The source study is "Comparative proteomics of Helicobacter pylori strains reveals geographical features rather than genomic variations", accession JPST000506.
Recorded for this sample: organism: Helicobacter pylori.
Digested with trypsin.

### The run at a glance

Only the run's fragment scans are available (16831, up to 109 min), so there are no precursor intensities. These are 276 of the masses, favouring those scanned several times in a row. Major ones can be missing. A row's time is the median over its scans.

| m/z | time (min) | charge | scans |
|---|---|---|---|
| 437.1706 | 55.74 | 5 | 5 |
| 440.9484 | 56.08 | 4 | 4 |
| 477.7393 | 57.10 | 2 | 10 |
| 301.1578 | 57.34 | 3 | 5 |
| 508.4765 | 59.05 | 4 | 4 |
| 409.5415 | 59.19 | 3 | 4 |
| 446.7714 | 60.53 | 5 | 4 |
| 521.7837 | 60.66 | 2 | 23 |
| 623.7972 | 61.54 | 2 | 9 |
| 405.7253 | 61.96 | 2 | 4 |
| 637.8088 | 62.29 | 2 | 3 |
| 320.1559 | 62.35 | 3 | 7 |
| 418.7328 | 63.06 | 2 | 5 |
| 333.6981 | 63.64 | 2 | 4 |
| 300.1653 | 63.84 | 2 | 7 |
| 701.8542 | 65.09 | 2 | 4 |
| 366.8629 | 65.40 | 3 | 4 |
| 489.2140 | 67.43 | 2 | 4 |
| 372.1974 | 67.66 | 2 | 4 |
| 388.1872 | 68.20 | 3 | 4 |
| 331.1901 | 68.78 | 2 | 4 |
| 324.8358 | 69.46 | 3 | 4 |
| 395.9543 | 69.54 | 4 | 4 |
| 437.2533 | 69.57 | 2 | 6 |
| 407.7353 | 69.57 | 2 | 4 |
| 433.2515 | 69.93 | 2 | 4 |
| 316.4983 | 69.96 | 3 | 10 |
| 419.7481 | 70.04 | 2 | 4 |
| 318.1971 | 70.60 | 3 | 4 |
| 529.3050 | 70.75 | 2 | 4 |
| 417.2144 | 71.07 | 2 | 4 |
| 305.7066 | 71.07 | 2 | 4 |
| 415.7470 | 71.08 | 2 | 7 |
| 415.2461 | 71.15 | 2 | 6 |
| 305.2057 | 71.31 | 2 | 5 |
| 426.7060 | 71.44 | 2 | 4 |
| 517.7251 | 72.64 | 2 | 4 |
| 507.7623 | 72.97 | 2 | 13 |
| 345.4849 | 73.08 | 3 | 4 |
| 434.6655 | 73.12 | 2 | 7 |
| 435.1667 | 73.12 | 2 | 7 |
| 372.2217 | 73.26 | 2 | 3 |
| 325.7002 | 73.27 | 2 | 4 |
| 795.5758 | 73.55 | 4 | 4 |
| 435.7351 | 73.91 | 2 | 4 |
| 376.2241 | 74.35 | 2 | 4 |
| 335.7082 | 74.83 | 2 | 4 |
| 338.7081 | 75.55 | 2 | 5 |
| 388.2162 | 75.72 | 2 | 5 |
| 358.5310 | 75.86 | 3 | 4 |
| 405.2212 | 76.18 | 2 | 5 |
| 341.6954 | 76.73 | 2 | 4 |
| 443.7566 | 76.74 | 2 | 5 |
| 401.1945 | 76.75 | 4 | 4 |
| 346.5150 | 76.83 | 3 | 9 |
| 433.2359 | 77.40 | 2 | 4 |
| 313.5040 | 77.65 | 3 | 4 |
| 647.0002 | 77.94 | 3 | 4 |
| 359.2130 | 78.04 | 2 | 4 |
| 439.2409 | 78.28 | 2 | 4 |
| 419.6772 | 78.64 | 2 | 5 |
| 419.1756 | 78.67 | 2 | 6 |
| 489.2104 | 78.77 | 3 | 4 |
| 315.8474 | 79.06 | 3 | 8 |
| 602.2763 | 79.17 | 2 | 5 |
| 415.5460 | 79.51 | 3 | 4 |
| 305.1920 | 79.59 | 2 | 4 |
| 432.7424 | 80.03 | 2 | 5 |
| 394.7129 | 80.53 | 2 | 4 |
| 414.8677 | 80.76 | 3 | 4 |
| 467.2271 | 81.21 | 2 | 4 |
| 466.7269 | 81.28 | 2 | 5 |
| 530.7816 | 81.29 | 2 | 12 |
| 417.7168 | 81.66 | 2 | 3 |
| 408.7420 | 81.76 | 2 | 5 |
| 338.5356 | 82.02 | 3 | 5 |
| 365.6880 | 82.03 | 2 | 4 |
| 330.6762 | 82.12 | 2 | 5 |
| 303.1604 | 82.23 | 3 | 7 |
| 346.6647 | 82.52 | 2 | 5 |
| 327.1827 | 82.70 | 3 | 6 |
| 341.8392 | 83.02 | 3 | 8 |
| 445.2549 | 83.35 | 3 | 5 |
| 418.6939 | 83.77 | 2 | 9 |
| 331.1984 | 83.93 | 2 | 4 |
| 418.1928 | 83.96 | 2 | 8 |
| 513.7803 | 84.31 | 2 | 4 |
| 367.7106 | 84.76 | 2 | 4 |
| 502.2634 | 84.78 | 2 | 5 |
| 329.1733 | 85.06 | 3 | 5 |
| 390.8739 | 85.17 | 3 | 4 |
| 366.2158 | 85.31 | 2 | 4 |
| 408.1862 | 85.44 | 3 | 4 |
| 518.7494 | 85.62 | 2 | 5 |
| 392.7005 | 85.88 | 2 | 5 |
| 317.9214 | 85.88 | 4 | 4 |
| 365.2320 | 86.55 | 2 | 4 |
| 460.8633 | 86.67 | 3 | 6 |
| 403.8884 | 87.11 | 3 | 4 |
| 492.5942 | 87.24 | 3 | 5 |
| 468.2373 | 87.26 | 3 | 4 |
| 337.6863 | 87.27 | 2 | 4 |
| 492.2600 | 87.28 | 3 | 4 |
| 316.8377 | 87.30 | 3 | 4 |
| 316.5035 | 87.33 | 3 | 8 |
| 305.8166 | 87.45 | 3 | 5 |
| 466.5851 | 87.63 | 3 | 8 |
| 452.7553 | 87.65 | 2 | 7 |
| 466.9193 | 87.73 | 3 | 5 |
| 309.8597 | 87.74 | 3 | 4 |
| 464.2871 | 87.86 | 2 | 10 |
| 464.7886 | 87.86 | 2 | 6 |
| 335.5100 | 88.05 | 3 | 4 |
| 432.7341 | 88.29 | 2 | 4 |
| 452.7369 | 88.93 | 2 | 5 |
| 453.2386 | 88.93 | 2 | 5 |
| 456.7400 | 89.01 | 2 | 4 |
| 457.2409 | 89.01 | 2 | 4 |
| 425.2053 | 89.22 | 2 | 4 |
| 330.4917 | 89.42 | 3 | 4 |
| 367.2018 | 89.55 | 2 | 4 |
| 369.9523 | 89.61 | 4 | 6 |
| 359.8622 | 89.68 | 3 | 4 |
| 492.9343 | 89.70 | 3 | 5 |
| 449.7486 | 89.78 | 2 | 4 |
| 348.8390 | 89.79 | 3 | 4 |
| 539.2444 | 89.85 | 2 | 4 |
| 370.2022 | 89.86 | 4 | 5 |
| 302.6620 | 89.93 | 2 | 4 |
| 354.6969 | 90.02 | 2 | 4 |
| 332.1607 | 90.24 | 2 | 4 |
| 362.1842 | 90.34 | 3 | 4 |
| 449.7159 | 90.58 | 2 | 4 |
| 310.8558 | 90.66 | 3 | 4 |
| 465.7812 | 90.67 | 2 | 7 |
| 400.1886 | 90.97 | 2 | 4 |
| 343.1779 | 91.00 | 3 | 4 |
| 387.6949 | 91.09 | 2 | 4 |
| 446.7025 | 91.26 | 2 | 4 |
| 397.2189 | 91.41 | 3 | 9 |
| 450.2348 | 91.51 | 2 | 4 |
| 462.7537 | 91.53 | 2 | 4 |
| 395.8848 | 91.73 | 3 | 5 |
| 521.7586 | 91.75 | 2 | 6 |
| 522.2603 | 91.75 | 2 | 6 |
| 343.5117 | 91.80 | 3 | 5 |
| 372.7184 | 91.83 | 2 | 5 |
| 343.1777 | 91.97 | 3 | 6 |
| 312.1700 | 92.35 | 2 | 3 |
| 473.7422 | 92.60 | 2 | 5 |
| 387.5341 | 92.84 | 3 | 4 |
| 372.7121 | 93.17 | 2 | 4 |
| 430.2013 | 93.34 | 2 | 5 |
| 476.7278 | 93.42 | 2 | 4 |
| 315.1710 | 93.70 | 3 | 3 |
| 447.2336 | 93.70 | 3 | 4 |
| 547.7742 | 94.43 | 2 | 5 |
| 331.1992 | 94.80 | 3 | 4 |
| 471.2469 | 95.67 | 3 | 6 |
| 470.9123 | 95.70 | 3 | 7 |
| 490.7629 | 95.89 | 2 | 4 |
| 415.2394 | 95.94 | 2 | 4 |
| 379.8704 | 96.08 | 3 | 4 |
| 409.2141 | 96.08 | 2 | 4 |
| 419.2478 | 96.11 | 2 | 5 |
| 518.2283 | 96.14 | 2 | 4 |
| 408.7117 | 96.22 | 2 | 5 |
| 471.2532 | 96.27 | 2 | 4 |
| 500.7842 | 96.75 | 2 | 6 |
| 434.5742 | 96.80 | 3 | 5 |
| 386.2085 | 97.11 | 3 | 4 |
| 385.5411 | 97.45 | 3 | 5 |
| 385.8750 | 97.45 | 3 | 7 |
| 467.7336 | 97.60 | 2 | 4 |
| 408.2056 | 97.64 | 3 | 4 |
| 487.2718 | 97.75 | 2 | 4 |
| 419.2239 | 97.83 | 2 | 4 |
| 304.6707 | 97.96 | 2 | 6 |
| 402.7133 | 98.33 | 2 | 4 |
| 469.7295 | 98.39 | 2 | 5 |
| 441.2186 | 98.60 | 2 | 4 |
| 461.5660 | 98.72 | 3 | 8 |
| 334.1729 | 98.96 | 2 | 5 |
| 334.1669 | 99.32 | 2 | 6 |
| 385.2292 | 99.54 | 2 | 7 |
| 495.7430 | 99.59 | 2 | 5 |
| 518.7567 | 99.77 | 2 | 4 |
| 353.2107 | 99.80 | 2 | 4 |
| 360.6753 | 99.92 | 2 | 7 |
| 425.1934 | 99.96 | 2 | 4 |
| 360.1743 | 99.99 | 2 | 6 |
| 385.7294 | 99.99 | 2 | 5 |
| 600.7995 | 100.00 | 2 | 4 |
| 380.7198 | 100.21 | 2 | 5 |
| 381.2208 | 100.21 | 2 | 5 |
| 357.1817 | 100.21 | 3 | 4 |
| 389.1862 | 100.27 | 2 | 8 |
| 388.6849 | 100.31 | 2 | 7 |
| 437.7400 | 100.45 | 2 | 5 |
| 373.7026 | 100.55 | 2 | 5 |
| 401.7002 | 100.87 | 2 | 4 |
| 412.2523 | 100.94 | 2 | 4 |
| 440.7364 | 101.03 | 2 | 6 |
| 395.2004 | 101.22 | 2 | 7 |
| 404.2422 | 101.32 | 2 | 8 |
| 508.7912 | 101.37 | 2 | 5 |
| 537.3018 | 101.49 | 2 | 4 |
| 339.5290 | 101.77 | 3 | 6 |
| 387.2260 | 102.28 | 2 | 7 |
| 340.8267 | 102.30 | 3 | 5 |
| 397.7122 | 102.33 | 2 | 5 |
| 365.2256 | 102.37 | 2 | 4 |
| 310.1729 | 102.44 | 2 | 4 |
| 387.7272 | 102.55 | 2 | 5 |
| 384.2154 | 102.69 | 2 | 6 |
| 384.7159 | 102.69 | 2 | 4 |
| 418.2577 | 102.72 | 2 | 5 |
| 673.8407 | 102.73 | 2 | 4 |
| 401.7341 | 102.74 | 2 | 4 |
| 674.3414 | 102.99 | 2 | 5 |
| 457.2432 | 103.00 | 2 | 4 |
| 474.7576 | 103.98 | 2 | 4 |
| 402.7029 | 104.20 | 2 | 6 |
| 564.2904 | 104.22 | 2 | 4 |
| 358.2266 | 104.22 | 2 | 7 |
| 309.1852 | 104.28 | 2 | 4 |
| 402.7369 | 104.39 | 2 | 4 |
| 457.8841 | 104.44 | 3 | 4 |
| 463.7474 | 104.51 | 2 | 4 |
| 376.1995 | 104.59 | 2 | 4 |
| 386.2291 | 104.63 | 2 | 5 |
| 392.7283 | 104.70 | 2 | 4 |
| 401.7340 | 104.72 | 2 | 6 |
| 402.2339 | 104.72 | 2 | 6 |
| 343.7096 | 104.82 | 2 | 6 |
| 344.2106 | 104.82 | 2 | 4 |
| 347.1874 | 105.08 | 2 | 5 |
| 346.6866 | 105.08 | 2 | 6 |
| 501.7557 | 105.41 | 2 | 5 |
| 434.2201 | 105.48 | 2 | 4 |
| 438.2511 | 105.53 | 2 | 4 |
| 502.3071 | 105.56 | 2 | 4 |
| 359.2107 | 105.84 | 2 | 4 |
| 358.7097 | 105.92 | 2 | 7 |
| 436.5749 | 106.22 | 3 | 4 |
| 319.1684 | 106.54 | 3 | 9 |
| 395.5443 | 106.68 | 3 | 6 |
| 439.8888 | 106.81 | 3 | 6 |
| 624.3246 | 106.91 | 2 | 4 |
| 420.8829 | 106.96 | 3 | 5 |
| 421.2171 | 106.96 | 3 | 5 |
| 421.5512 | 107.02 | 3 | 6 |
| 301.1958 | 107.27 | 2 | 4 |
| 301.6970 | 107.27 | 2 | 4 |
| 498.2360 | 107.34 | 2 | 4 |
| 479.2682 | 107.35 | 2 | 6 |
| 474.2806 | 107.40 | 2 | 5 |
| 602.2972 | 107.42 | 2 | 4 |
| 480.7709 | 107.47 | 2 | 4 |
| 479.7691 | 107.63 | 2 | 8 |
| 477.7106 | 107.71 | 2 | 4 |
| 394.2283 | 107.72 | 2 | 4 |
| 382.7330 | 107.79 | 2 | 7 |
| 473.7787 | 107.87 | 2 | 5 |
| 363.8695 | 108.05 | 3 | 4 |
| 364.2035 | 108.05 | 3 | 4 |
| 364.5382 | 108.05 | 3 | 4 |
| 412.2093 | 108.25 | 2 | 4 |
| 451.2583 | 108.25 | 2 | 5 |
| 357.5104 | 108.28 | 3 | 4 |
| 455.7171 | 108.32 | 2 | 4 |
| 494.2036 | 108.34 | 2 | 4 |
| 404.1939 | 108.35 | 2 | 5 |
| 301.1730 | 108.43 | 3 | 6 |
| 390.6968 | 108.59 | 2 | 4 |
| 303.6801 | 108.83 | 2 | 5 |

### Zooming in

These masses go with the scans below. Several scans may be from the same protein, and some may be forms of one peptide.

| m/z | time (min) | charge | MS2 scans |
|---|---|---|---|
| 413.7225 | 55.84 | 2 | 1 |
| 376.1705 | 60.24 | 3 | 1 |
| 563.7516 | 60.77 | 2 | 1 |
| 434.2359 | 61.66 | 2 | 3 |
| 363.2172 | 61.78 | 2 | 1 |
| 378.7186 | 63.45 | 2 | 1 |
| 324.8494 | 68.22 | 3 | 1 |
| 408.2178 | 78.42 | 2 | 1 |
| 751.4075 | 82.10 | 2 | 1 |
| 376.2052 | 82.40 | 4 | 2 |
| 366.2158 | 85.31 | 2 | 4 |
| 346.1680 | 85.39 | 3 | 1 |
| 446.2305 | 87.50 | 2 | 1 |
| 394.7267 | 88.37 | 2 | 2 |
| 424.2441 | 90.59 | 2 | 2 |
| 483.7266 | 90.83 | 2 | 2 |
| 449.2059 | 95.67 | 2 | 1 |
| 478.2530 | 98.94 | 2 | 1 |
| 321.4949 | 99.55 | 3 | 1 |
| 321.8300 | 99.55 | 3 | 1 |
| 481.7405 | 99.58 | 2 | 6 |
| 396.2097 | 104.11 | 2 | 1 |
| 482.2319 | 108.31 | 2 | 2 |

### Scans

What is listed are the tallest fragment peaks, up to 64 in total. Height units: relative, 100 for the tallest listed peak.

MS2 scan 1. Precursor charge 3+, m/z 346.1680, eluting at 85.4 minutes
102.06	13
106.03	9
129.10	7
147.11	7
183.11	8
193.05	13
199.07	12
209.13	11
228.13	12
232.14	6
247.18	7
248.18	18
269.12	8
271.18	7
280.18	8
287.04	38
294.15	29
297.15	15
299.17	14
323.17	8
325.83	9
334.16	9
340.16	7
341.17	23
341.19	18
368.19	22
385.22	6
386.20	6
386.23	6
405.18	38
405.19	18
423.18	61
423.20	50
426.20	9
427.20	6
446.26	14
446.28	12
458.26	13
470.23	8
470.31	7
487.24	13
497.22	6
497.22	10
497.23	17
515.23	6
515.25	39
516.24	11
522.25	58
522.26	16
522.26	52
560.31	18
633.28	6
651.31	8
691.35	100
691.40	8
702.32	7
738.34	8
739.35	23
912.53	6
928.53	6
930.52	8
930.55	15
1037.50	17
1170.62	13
Sequences that fit:
1. VGAASEVEM[+15.9949]K (prob. 0.99)
From: Chaperonin GroEL (groEL, P42383)
Annotation: imm(E) at 102.06 | a2 at 129.10 | b3 at 228.13 | a4 at 271.18 | y2 at 294.15 | b4 at 299.17 | p-H2O^3+ at 340.16 | b5-H2O at 368.19 | b5 at 386.20 | y3-H2O at 405.18 | y7^2+ at 405.19 | y3 at 423.20 | b6-H2O at 497.23 | b6 at 515.25 | y4 at 522.26 | y5-H2O at 633.28 | y5 at 651.31 | y6 at 738.34

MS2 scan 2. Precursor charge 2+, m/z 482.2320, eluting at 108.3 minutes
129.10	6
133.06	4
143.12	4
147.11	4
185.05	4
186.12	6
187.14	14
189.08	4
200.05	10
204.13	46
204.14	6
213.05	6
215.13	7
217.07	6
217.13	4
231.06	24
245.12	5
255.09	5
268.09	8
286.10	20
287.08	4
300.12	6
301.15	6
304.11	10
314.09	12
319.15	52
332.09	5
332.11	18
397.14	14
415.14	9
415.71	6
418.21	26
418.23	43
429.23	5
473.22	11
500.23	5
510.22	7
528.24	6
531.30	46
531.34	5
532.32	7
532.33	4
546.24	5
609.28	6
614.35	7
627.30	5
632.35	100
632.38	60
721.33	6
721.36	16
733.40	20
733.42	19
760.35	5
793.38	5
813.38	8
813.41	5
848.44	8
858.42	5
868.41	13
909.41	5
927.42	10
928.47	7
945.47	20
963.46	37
Sequences that fit:
1. DN[+0.9840]TTIVDGK (prob. 0.98)
From: Chaperonin GroEL (groEL, P42383)
Annotation: y1-H2O at 129.10 | y1 at 147.11 | y2 at 204.13 | b2-H2O at 213.05 | b2 at 231.06 | y3-H2O at 301.15 | a3 at 304.11 | b3-H2O at 314.09 | y3 at 319.15 | b3 at 332.11 | b4-H2O at 415.14 | y8-H2O^2+ at 415.71 | y4 at 418.23 | p-H2O^2+ at 473.22 | b5-H2O at 528.24 | y5 at 531.30 | b5 at 546.24 | y6-H2O at 614.35 | b6-H2O at 627.30 | y6 at 632.35 | y7 at 733.40 | b7 at 760.35 | y8 at 848.44 | p at 963.46

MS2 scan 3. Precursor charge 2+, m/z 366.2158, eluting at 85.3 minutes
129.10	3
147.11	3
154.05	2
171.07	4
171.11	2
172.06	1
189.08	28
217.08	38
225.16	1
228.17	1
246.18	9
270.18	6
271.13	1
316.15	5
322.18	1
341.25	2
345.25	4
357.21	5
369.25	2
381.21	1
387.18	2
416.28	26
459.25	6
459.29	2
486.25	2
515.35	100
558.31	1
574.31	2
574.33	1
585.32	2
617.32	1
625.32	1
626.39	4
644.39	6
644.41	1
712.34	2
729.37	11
Sequences that fit:
1. SEVAVVK (prob. 0.99)
From: Uncharacterized protein (HPKE_11170, A0A7G1HNH2)
Annotation: y1-H2O at 129.10 | y1 at 147.11 | internal VA at 171.11 | a2 at 189.08 | b2 at 217.08 | y2-H2O at 228.17 | y2 at 246.18 | internal VAV at 270.18 | b3 at 316.15 | y3 at 345.25 | p-H2O^2+ at 357.21 | internal VAVV at 369.25 | b4 at 387.18 | y4 at 416.28 | b5 at 486.25 | y5 at 515.35 | b6 at 585.32 | y6-H2O at 626.39 | y6 at 644.39

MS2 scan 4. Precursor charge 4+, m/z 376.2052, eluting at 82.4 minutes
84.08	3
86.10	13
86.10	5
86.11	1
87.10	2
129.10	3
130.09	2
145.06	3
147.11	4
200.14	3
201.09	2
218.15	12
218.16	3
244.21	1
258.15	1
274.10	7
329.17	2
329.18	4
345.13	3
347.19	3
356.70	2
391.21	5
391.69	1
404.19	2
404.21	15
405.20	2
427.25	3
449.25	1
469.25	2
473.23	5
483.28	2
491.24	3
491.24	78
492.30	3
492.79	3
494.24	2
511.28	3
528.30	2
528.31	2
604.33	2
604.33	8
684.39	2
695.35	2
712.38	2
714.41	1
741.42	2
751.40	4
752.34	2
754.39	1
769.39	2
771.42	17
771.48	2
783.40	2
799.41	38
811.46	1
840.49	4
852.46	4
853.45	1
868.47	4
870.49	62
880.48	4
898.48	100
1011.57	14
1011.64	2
Sequences that fit:
1. RTNRPSSVISGEAK (prob. 0.99)
From: Acetyl-coenzyme A carboxylase carboxyl transferase subunit beta (accD, A0ABD6QZ37)
Annotation: imm(L/I) at 86.10 | imm(L/I) isotope at 87.10 | y1-H2O at 129.10 | y1-NH3 at 130.09 | internal SG at 145.06 | y1 at 147.11 | y2-H2O at 200.14 | internal EA at 201.09 | y2 at 218.15 | y3-H2O at 329.18 | y3 at 347.19 | b6^2+ at 356.70 | b7-H2O^2+ at 391.21 | b7-NH3^2+ at 391.69 | y4 at 404.21 | internal TNRP at 469.25 | y5-H2O at 473.23 | y5 at 491.24 | b4-NH3 at 511.28 | b4 at 528.30 | y6 at 604.33 | a6 at 684.39 | b6-NH3 at 695.35 | b6 at 712.38 | a7 at 771.42 | b7 at 799.41 | a8 at 870.49 | b8-H2O at 880.48 | b8 at 898.48 | b9 at 1011.57

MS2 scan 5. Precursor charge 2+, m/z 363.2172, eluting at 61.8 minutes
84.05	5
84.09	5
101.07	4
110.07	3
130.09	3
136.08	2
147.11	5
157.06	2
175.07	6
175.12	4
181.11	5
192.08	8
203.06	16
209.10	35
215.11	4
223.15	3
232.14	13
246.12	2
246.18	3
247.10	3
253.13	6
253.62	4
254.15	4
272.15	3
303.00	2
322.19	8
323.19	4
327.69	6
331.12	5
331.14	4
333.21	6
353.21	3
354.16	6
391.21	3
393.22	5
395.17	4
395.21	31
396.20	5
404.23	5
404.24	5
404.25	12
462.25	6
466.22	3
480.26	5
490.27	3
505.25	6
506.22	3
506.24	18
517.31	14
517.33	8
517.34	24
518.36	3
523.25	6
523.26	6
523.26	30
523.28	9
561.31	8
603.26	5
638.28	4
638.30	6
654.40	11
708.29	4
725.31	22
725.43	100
Sequences that fit:
1. AHIASVK (prob. 0.98)
From: Outer membrane protein assembly factor YaeT (A0A6F8EI13)
Annotation: imm(H) at 110.07 | y1-NH3 at 130.09 | a2 at 181.11 | b2 at 209.10 | y2 at 246.18 | b3 at 322.19 | y3 at 333.21 | b4 at 393.22 | y4 at 404.25 | b5-H2O at 462.25 | b5 at 480.26 | y5 at 517.34 | b6-H2O at 561.31 | y6 at 654.40

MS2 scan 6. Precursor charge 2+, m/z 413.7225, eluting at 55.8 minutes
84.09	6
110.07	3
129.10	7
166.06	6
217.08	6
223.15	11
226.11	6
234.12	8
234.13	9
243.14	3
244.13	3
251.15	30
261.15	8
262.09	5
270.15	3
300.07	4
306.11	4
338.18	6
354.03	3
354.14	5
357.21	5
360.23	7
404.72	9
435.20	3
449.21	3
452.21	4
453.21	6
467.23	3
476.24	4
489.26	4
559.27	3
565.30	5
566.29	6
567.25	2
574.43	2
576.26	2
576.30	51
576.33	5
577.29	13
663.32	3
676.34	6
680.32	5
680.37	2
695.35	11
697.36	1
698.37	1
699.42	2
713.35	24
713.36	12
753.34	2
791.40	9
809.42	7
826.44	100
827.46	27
Sequences that fit:
1. LHSEVNK (prob. 0.98)
From: Acetyl-coenzyme A synthetase (acsA, O25686)
Annotation: imm(H) at 110.07 | a2 at 223.15 | b4^2+ at 234.12 | y2-NH3 at 244.13 | b2 at 251.15 | y2 at 261.15 | b3 at 338.18 | internal HSE at 354.14 | y3 at 360.23 | p-H2O^2+ at 404.72 | b4-H2O at 449.21 | b4 at 467.23 | y4 at 489.26 | y5-NH3 at 559.27 | b5 at 566.29 | y5 at 576.30 | b6-NH3 at 663.32 | y6-H2O at 695.35 | y6 at 713.35 | p at 826.44

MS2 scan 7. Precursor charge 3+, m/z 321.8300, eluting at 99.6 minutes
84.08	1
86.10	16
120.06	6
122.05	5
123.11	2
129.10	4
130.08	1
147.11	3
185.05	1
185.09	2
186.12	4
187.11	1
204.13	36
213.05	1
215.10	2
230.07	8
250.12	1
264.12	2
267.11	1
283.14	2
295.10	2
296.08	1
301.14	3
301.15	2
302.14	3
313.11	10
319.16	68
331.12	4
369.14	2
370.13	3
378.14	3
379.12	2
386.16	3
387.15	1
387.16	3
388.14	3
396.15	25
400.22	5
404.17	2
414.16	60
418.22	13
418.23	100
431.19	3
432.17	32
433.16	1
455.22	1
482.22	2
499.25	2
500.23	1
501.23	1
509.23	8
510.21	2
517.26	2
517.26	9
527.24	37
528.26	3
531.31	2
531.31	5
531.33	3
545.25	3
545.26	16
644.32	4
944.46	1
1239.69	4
Sequences that fit:
1. DNTTIVDGK isolated at M+1 (prob. 0.99)
From: Chaperonin GroEL (groEL, P42383)
Annotation: imm(K-NH3) at 84.08 | imm(L/I) at 86.10 | y1-H2O at 129.10 | y1-NH3 at 130.08 | y1 at 147.11 | y2-H2O at 186.12 | y2-NH3 at 187.11 | y2 at 204.13 | b2-NH3 at 213.05 | b2 at 230.07 | y3-H2O at 301.15 | y3-NH3 at 302.14 | b3-H2O at 313.11 | y3 at 319.16 | b3 at 331.12 | y4-H2O at 400.22 | a4 at 404.17 | b4-H2O at 414.16 | y4 at 418.23 | b4 at 432.17 | a5 at 517.26 | b5-H2O at 527.24 | y5 at 531.31 | b5 at 545.26 | b6 at 644.32

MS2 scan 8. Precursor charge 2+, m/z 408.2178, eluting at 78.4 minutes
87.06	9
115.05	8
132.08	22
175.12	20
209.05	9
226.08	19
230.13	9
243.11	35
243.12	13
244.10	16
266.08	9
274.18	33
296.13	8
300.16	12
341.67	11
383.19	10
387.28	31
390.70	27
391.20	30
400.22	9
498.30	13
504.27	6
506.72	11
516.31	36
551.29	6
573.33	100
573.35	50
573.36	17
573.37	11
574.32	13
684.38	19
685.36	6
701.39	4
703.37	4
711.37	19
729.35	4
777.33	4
Sequences that fit:
1. NQGEIVR (prob. 0.99)
From: Polyphosphate kinase (ppk, O25654)
Annotation: y1 at 175.12 | b2-NH3 at 226.08 | b2 at 243.11 | y2 at 274.18 | y3 at 387.28 | y4-H2O at 498.30 | y4 at 516.31 | y5 at 573.33 | y6-NH3 at 684.38 | y6 at 701.39

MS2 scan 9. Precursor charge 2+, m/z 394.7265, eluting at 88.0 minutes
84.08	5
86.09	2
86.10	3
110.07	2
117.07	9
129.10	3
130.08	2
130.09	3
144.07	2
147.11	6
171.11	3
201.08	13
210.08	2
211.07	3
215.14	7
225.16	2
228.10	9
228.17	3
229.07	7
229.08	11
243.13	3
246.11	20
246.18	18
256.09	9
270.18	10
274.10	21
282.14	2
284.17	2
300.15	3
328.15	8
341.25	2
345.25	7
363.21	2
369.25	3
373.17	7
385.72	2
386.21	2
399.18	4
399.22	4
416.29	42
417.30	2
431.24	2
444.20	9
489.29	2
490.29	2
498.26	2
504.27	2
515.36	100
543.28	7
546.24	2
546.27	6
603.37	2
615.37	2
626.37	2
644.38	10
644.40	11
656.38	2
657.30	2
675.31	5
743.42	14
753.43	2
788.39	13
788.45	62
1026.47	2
Relative to scan 3, this peptide measures about 57.02 Da heavier. Shared peaks include that scan's y2, y3, y4, y5 and y6. Shifted by that mass: scan 3's b2 to 274.10, b3 to 373.17, b4 to 444.20, b5 to 543.28.
Sequences that fit:
1. [+57.0215]-SEVAVVK (prob. 0.85)
From: Uncharacterized protein (HPKE_11170, A0A7G1HNH2)
Annotation: a1 at 117.07 | y1-H2O at 129.10 | a2 at 246.11 | y2 at 246.18 | b2-H2O at 256.09 | internal VAV at 270.18 | b2 at 274.10 | y3 at 345.25 | internal VAVV at 369.25 | b3 at 373.17 | p-H2O^2+ at 385.72 | p-NH3^2+ at 386.21 | internal EVAV at 399.22 | y4 at 416.29 | b4 at 444.20 | y5 at 515.36 | b5 at 543.28 | y6-H2O at 626.37 | y6 at 644.40 | p at 788.45

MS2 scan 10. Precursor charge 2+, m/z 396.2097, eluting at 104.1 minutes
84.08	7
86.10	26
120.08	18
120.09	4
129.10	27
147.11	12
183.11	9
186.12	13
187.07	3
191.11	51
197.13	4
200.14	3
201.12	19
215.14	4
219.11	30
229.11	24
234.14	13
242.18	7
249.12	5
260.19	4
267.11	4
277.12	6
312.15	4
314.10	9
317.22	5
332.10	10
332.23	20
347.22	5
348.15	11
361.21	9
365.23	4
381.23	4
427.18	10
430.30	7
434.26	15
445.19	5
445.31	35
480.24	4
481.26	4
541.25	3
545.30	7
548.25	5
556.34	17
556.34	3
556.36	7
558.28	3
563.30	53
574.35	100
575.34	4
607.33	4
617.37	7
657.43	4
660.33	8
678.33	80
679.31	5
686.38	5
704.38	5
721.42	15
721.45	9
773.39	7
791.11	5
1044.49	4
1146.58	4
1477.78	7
Sequences that fit:
1. LDESLKS (prob. 0.99)
From: Ribose 5-phosphate isomerase B (B0X41_04965, A0AB36KCV2)
Annotation: imm(K-NH3) at 84.08 | imm(L/I) at 86.10 | a2 at 201.12 | b2 at 229.11 | y2 at 234.14 | y3 at 347.22 | b4-H2O at 427.18 | y4 at 434.26 | b4 at 445.19 | y5-H2O at 545.30 | b5 at 558.28 | y5 at 563.30 | y6-H2O at 660.33 | y6 at 678.33 | b6 at 686.38

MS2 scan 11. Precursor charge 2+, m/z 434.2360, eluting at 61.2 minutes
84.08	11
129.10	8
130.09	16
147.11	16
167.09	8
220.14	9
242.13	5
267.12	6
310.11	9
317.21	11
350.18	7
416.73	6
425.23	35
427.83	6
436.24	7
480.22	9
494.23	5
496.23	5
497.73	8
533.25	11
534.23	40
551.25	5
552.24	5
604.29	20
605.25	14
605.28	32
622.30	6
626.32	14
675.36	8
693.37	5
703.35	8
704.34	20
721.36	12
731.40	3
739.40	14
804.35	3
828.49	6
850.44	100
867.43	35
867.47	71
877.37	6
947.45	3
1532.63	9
Sequences that fit:
1. QLH[+57.0215]DAVK (prob. 0.70)
2. QLHD[+57.0215]AVK (prob. 0.05)
The doubt is over which residue is modified.
From: Chaperonin GroEL (groEL, P42383), if the peptide is right
Annotation (top candidate): imm(K-NH3) at 84.08 | y1 at 147.11 | b4-H2O^2+ at 267.12 | p-H2O^2+ at 425.23 | b3 at 436.24 | internal H[+57.0215]DAV at 480.22 | internal LH[+57.0215]DA at 494.23 | b4-H2O at 533.25 | b4-NH3 at 534.23 | b4 at 551.25 | b5-H2O at 604.29 | b5-NH3 at 605.28 | b5 at 622.30 | y5 at 626.32 | b6-H2O at 703.35 | b6-NH3 at 704.34 | b6 at 721.36 | y6 at 739.40

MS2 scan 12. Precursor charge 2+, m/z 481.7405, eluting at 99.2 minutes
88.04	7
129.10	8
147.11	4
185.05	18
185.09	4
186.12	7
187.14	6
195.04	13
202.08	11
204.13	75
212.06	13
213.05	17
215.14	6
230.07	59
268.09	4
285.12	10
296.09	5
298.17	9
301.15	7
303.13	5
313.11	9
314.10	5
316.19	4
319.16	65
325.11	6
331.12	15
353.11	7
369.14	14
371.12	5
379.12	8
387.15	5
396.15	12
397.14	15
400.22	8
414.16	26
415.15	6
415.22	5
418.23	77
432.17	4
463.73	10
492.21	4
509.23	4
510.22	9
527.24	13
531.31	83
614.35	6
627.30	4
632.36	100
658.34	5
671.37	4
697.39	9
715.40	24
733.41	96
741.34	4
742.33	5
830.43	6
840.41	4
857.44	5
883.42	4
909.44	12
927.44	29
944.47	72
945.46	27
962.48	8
Against scan 2, this peptide measures about 0.98 Da lighter. Shared peaks include scan 2's y1, y2, y3, y4, y5, y6 and y7. Shifted by that mass: that scan's b2 to 230.07, b3 to 331.12.
Sequences that fit:
1. DNTTIVDGK (prob. 0.99)
From: Chaperonin GroEL (groEL, P42383)
Annotation: a1 at 88.04 | y1-H2O at 129.10 | y1 at 147.11 | y2-H2O at 186.12 | internal TI-CO at 187.14 | a2 at 202.08 | y2 at 204.13 | b2-H2O at 212.06 | b2-NH3 at 213.05 | internal TI at 215.14 | b2 at 230.07 | internal TTI-H2O at 298.17 | y3-H2O at 301.15 | a3 at 303.13 | b3-H2O at 313.11 | b3-NH3 at 314.10 | internal TTI at 316.19 | y3 at 319.16 | b3 at 331.12 | y4-H2O at 400.22 | b4-H2O at 414.16 | b4-NH3 at 415.15 | y8-H2O^2+ at 415.22 | y4 at 418.23 | b4 at 432.17 | b5-H2O at 527.24 | y5 at 531.31 | y6-H2O at 614.35 | b6-NH3 at 627.30 | y6 at 632.36 | y7-H2O at 715.40 | y7 at 733.41 | b7-H2O at 741.34 | b7-NH3 at 742.33 | y8-NH3 at 830.43

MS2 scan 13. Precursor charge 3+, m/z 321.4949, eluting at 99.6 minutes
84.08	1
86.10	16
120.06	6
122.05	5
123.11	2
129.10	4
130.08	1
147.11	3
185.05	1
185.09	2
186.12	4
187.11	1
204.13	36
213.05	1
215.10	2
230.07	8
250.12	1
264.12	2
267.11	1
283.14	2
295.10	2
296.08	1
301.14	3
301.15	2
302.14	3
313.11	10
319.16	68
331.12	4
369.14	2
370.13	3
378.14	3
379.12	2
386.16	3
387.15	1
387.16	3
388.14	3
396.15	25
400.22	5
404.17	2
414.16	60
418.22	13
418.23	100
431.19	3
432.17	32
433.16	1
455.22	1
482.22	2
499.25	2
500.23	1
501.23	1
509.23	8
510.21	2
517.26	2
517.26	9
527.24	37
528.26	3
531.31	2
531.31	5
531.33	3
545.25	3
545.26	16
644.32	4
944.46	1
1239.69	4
Same neutral mass as scan 12, in a different charge state and at about the same time. Shared peaks include that scan's b2, b3, b4, y1, y2, y3, y4 and y5.
Sequences that fit:
1. DNTTIVDGK (prob. 0.99)
From: Chaperonin GroEL (groEL, P42383)
Annotation: imm(K-NH3) at 84.08 | imm(L/I) at 86.10 | y1-H2O at 129.10 | y1-NH3 at 130.08 | y1 at 147.11 | y2-H2O at 186.12 | y2-NH3 at 187.11 | y2 at 204.13 | b2-NH3 at 213.05 | b2 at 230.07 | y3-H2O at 301.15 | y3-NH3 at 302.14 | b3-H2O at 313.11 | y3 at 319.16 | b3 at 331.12 | y4-H2O at 400.22 | a4 at 404.17 | b4-H2O at 414.16 | y4 at 418.23 | b4 at 432.17 | a5 at 517.26 | b5-H2O at 527.24 | y5 at 531.31 | b5 at 545.26 | b6 at 644.32

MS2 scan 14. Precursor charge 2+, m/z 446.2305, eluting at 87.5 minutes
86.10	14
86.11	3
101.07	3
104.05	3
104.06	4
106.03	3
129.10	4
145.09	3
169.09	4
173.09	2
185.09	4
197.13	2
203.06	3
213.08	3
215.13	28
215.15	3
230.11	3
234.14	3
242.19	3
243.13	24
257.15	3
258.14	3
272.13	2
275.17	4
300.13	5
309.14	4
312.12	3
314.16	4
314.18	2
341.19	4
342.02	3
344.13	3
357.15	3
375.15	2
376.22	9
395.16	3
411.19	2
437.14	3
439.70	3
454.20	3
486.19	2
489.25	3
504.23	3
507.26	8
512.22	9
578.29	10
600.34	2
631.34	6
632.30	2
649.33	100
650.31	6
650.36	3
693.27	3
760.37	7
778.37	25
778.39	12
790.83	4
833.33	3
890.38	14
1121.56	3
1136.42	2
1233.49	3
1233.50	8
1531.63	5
Sequences that fit:
1. IEAAMTQK (prob. 0.99)
From: Ribosomal RNA small subunit methyltransferase I (rsmI, A0AB36S3D8)
Annotation: imm(L/I) at 86.10 | imm(Q) at 101.07 | y1-H2O at 129.10 | a2 at 215.13 | b2 at 243.13 | y2-NH3 at 258.14 | y2 at 275.17 | b3 at 314.18 | y3 at 376.22 | y4-H2O at 489.25 | y4 at 507.26 | y5 at 578.29 | y6-H2O at 631.34 | y6-NH3 at 632.30 | y6 at 649.33 | y7-H2O at 760.37 | y7 at 778.37

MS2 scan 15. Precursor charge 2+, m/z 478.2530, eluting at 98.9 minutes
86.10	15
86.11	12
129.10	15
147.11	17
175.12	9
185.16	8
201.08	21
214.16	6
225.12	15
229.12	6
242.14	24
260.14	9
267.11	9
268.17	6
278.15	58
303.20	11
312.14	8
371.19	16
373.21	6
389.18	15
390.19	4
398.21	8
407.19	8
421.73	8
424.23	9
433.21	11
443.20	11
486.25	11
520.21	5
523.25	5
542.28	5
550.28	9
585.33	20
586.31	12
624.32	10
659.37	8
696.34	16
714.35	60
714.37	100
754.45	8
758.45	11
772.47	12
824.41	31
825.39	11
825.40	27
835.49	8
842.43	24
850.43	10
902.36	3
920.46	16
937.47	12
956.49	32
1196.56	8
Sequences that fit:
1. LQEVMAHK (prob. 0.40)
2. QLEVMAHK (prob. 0.35)
The order of two neighbouring residues is in doubt.
Annotation (top candidate): imm(L/I) at 86.10 | y1 at 147.11 | a2 at 214.16 | b2-NH3 at 225.12 | b3 at 371.19 | y4 at 486.25 | y5 at 585.33 | y6-H2O at 696.34 | y6 at 714.37 | y7-H2O at 824.41 | y7-NH3 at 825.39 | y7 at 842.43

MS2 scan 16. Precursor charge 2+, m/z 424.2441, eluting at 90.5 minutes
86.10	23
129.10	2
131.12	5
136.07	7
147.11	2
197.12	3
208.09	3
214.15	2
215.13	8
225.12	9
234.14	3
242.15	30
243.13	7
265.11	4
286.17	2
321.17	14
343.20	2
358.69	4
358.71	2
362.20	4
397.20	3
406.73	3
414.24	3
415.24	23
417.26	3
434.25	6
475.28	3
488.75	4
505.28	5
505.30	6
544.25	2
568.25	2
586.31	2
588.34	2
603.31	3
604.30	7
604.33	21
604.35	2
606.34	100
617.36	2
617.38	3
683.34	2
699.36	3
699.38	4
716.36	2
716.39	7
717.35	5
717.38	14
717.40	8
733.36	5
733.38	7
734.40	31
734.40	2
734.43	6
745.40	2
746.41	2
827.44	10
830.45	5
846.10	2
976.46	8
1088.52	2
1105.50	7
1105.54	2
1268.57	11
Sequences that fit:
1. IQTAISSK (prob. 0.99)
From: Energy transducer TonB (F7218_03460, A0A7K1NZZ1)
Annotation: imm(L/I) at 86.10 | b2-NH3 at 225.12 | y2 at 234.14 | b2 at 242.15 | y3 at 321.17 | b3 at 343.20 | y7-H2O^2+ at 358.69 | b4 at 414.24 | p-H2O^2+ at 415.24 | y5 at 505.30 | y6-H2O at 588.34 | y6 at 606.34 | y7-H2O at 716.39 | y7-NH3 at 717.38 | y7 at 734.40

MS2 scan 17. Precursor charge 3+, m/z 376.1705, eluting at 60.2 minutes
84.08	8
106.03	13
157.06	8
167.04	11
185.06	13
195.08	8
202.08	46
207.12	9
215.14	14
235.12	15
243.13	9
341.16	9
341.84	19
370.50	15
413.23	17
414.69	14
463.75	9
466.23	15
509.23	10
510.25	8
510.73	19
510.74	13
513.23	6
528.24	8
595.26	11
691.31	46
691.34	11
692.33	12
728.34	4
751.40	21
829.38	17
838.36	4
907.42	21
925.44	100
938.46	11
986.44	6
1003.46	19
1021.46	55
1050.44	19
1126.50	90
Sequences that fit:
1. SNPHYDTHR (prob. 0.99)
From: a variant or close relative of Phenylalanine--tRNA ligase beta subunit (pheT, P56145)
Annotation: b2-NH3 at 185.06 | b2 at 202.08 | y3^2+ at 207.12 | y3 at 413.23 | y6^2+ at 414.69 | y4-H2O at 510.25 | y4 at 528.24 | y5 at 691.31 | y7-H2O at 907.42 | y7 at 925.44 | y8-H2O at 1021.46 | p at 1126.50

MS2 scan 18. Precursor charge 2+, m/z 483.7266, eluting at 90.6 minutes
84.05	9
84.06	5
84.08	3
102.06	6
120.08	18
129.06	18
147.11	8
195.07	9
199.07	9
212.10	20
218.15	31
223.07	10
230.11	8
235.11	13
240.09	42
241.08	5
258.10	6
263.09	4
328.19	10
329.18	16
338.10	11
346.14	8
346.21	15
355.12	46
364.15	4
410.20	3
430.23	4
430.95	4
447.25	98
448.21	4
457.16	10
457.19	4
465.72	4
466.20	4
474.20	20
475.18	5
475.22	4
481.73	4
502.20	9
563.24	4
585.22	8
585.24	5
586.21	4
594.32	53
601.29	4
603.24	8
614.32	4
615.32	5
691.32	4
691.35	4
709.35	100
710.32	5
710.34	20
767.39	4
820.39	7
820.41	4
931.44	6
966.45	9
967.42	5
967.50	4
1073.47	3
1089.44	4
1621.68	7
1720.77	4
Sequences that fit:
1. EQDFTQAK (prob. 0.99)
From: Putative beta-lactamase HcpC (hcpC, Q9ZKB5)
Annotation: a1 at 102.06 | imm(F) at 120.08 | y1 at 147.11 | y2 at 218.15 | a2 at 230.11 | b2-H2O at 240.09 | b2-NH3 at 241.08 | b2 at 258.10 | y3-H2O at 328.19 | y3-NH3 at 329.18 | internal DFT-H2O at 346.14 | y3 at 346.21 | b3-H2O at 355.12 | internal DFT at 364.15 | y7-H2O^2+ at 410.20 | y4-NH3 at 430.23 | y4 at 447.25 | internal FTQA at 448.21 | b4-H2O at 502.20 | y5 at 594.32 | b5-H2O at 603.24 | y6 at 709.35 | y7-NH3 at 820.39

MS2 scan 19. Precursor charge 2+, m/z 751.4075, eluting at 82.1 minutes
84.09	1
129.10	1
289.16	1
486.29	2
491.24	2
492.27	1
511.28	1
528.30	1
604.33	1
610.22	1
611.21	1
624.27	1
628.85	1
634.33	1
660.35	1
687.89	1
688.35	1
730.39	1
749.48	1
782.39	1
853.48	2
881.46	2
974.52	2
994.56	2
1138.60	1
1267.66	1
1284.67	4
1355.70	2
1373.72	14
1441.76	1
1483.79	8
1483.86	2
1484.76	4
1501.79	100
The same neutral mass as scan 4, at another charge and at about the same time. Shared peaks include scan 4's b4, y5 and y6.
Sequences that fit:
1. RTNRPSSVISGEAK (prob. 0.90)
From: Acetyl-coenzyme A carboxylase carboxyl transferase subunit beta (accD, A0ABD6QZ37)
Annotation: y5 at 491.24 | b4-NH3 at 511.28 | b4 at 528.30 | y6 at 604.33 | b12-NH3^2+ at 634.33 | b7-NH3 at 782.39 | b8-NH3 at 881.46 | y10 at 974.52 | b9-NH3 at 994.56 | b11-NH3 at 1138.60 | b12-NH3 at 1267.66 | b12 at 1284.67 | b13 at 1355.70

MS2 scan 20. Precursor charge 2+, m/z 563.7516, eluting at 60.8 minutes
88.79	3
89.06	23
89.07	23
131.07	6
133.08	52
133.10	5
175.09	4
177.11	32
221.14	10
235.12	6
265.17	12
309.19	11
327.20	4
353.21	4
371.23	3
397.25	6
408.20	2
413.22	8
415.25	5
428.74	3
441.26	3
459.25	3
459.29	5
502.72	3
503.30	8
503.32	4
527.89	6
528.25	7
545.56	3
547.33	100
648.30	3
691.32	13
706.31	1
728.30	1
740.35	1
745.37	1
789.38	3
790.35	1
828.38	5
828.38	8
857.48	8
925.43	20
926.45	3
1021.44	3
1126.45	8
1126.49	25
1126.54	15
Same neutral mass as scan 17, in a different charge state. Shared peaks include that scan's y3, y4, y5 and y7.
Sequences that fit:
1. SNPHYDTHR (prob. 0.90)
From: a variant or close relative of Phenylalanine--tRNA ligase beta subunit (pheT, P56145)
Annotation: y3 at 413.22 | y4 at 528.25 | y5 at 691.32 | y6 at 828.38 | y7 at 925.43 | y8-H2O at 1021.44

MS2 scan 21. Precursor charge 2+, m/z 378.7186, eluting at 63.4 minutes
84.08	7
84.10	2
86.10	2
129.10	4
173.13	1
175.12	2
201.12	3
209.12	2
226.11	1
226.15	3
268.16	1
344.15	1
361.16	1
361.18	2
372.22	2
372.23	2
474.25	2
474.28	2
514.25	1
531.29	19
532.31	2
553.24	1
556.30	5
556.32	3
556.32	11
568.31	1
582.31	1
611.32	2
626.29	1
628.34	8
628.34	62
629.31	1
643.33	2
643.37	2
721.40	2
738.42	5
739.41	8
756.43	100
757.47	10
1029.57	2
Sequences that fit:
1. KPGLGER (prob. 0.95)
From: DUF1882 domain-containing protein (DB721_00815, A0A1A9H603)
Annotation: imm(K-NH3) at 84.08 | y1 at 175.12 | b2 at 226.15 | y3-NH3 at 344.15 | y3 at 361.18 | y5 at 531.29 | y6-NH3 at 611.32 | y6 at 628.34 | p at 756.43

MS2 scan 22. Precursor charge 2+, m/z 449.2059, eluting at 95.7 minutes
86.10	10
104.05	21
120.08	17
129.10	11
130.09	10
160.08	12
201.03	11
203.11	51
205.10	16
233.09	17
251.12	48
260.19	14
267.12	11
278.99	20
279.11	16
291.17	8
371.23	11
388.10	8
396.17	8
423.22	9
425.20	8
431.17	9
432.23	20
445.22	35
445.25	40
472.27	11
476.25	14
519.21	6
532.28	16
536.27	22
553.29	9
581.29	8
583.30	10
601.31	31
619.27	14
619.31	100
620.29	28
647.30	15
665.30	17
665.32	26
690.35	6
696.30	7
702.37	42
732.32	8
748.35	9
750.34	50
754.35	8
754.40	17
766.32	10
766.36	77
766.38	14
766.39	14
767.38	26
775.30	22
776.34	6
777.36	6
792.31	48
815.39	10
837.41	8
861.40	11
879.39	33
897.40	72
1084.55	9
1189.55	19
Sequences that fit:
1. MTEM[+15.9949]ELK (prob. 0.98)
From: DUF1882 domain-containing protein (DB721_00815, A0A1A9H603)
Annotation: imm(M) at 104.05 | y1-NH3 at 130.09 | a2 at 205.10 | b2 at 233.09 | y2 at 260.19 | y3-H2O at 371.23 | y4-CH4SO at 472.27 | y4 at 536.27 | y5-CH4SO at 601.31 | y5-H2O at 647.30 | y5 at 665.32 | y6-H2O at 748.35 | y6 at 766.36

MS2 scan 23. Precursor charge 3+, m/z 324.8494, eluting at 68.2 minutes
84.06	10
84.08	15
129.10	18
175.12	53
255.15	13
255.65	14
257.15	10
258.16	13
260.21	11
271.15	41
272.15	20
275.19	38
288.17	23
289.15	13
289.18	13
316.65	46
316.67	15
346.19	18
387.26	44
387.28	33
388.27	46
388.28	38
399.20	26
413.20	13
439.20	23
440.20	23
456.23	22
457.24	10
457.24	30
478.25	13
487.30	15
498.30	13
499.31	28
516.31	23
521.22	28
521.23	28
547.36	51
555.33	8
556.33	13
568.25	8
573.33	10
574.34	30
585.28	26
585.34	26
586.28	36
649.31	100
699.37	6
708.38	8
Sequences that fit:
1. RNQGEIVR isolated at M+1 (prob. 0.98)
From: Polyphosphate kinase (ppk, O25654)
Annotation: y1 at 175.12 | b2 at 271.15 | y3 at 387.28 | b4-NH3 at 439.20 | b4 at 456.23 | y4-H2O at 498.30 | y4 at 516.31 | y5-H2O at 555.33 | y5-H2O isotope at 556.33 | b5-NH3 at 568.25 | y5 at 573.33 | b5 at 585.28

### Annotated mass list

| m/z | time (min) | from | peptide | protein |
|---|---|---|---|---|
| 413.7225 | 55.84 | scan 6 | LHSEVNK | acsA |
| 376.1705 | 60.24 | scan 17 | SNPHYDTHR | a variant or close relative of pheT |
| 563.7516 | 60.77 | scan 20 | SNPHYDTHR | a variant or close relative of pheT |
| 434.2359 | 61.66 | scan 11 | QLH[+57.0215]DAVK (uncertain) | groEL, if the peptide is right |
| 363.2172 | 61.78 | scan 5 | AHIASVK | Outer membrane protein assembly factor YaeT (A0A6F8EI13) |
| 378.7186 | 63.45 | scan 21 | KPGLGER | DUF1882 domain-containing protein (A0A1A9H603) |
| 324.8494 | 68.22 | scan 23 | RNQGEIVR isolated at M+1 | ppk |
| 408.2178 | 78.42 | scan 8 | NQGEIVR | ppk |
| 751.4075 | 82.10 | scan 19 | RTNRPSSVISGEAK | accD |
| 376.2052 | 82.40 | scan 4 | RTNRPSSVISGEAK | accD |
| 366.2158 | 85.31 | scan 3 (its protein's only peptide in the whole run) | SEVAVVK | Uncharacterized protein (A0A7G1HNH2) (rests on one peptide) |
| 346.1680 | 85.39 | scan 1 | VGAASEVEM[+15.9949]K | groEL |
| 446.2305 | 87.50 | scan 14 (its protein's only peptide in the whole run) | IEAAMTQK | rsmI (rests on one peptide) |
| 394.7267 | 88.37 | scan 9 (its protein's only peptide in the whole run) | [+57.0215]-SEVAVVK | Uncharacterized protein (A0A7G1HNH2) (rests on one peptide) |
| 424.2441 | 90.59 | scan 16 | IQTAISSK | Energy transducer TonB (A0A7K1NZZ1) |
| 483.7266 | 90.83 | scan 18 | EQDFTQAK | hcpC |
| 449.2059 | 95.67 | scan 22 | MTEM[+15.9949]ELK | DUF1882 domain-containing protein (A0A1A9H603) |
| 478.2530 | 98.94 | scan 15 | LQEVMAHK (only a guess) | - |
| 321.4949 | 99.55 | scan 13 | DNTTIVDGK | groEL |
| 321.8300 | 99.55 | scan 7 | DNTTIVDGK isolated at M+1 | groEL |
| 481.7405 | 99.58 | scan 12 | DNTTIVDGK | groEL |
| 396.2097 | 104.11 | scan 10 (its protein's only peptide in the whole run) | LDESLKS | Ribose 5-phosphate isomerase B (A0AB36KCV2) (rests on one peptide) |
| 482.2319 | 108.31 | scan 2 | DN[+0.9840]TTIVDGK | groEL |

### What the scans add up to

- Scans 1, 2, 7, 12 and 13: 2 peptides of Chaperonin GroEL (groEL, P42383). These scans cover residues 327-335 and 380-389 of its 546 residues. Scan 11 may belong here too.
- Scans 8 and 23: 2 peptides of Polyphosphate kinase (ppk, O25654). These scans cover residues 244-251 of its 675 residues.
- Scans 21 and 22: 2 peptides of DUF1882 domain-containing protein (DB721_00815, A0A1A9H603). These scans cover residues 1-7 and 20-26 of its 180 residues.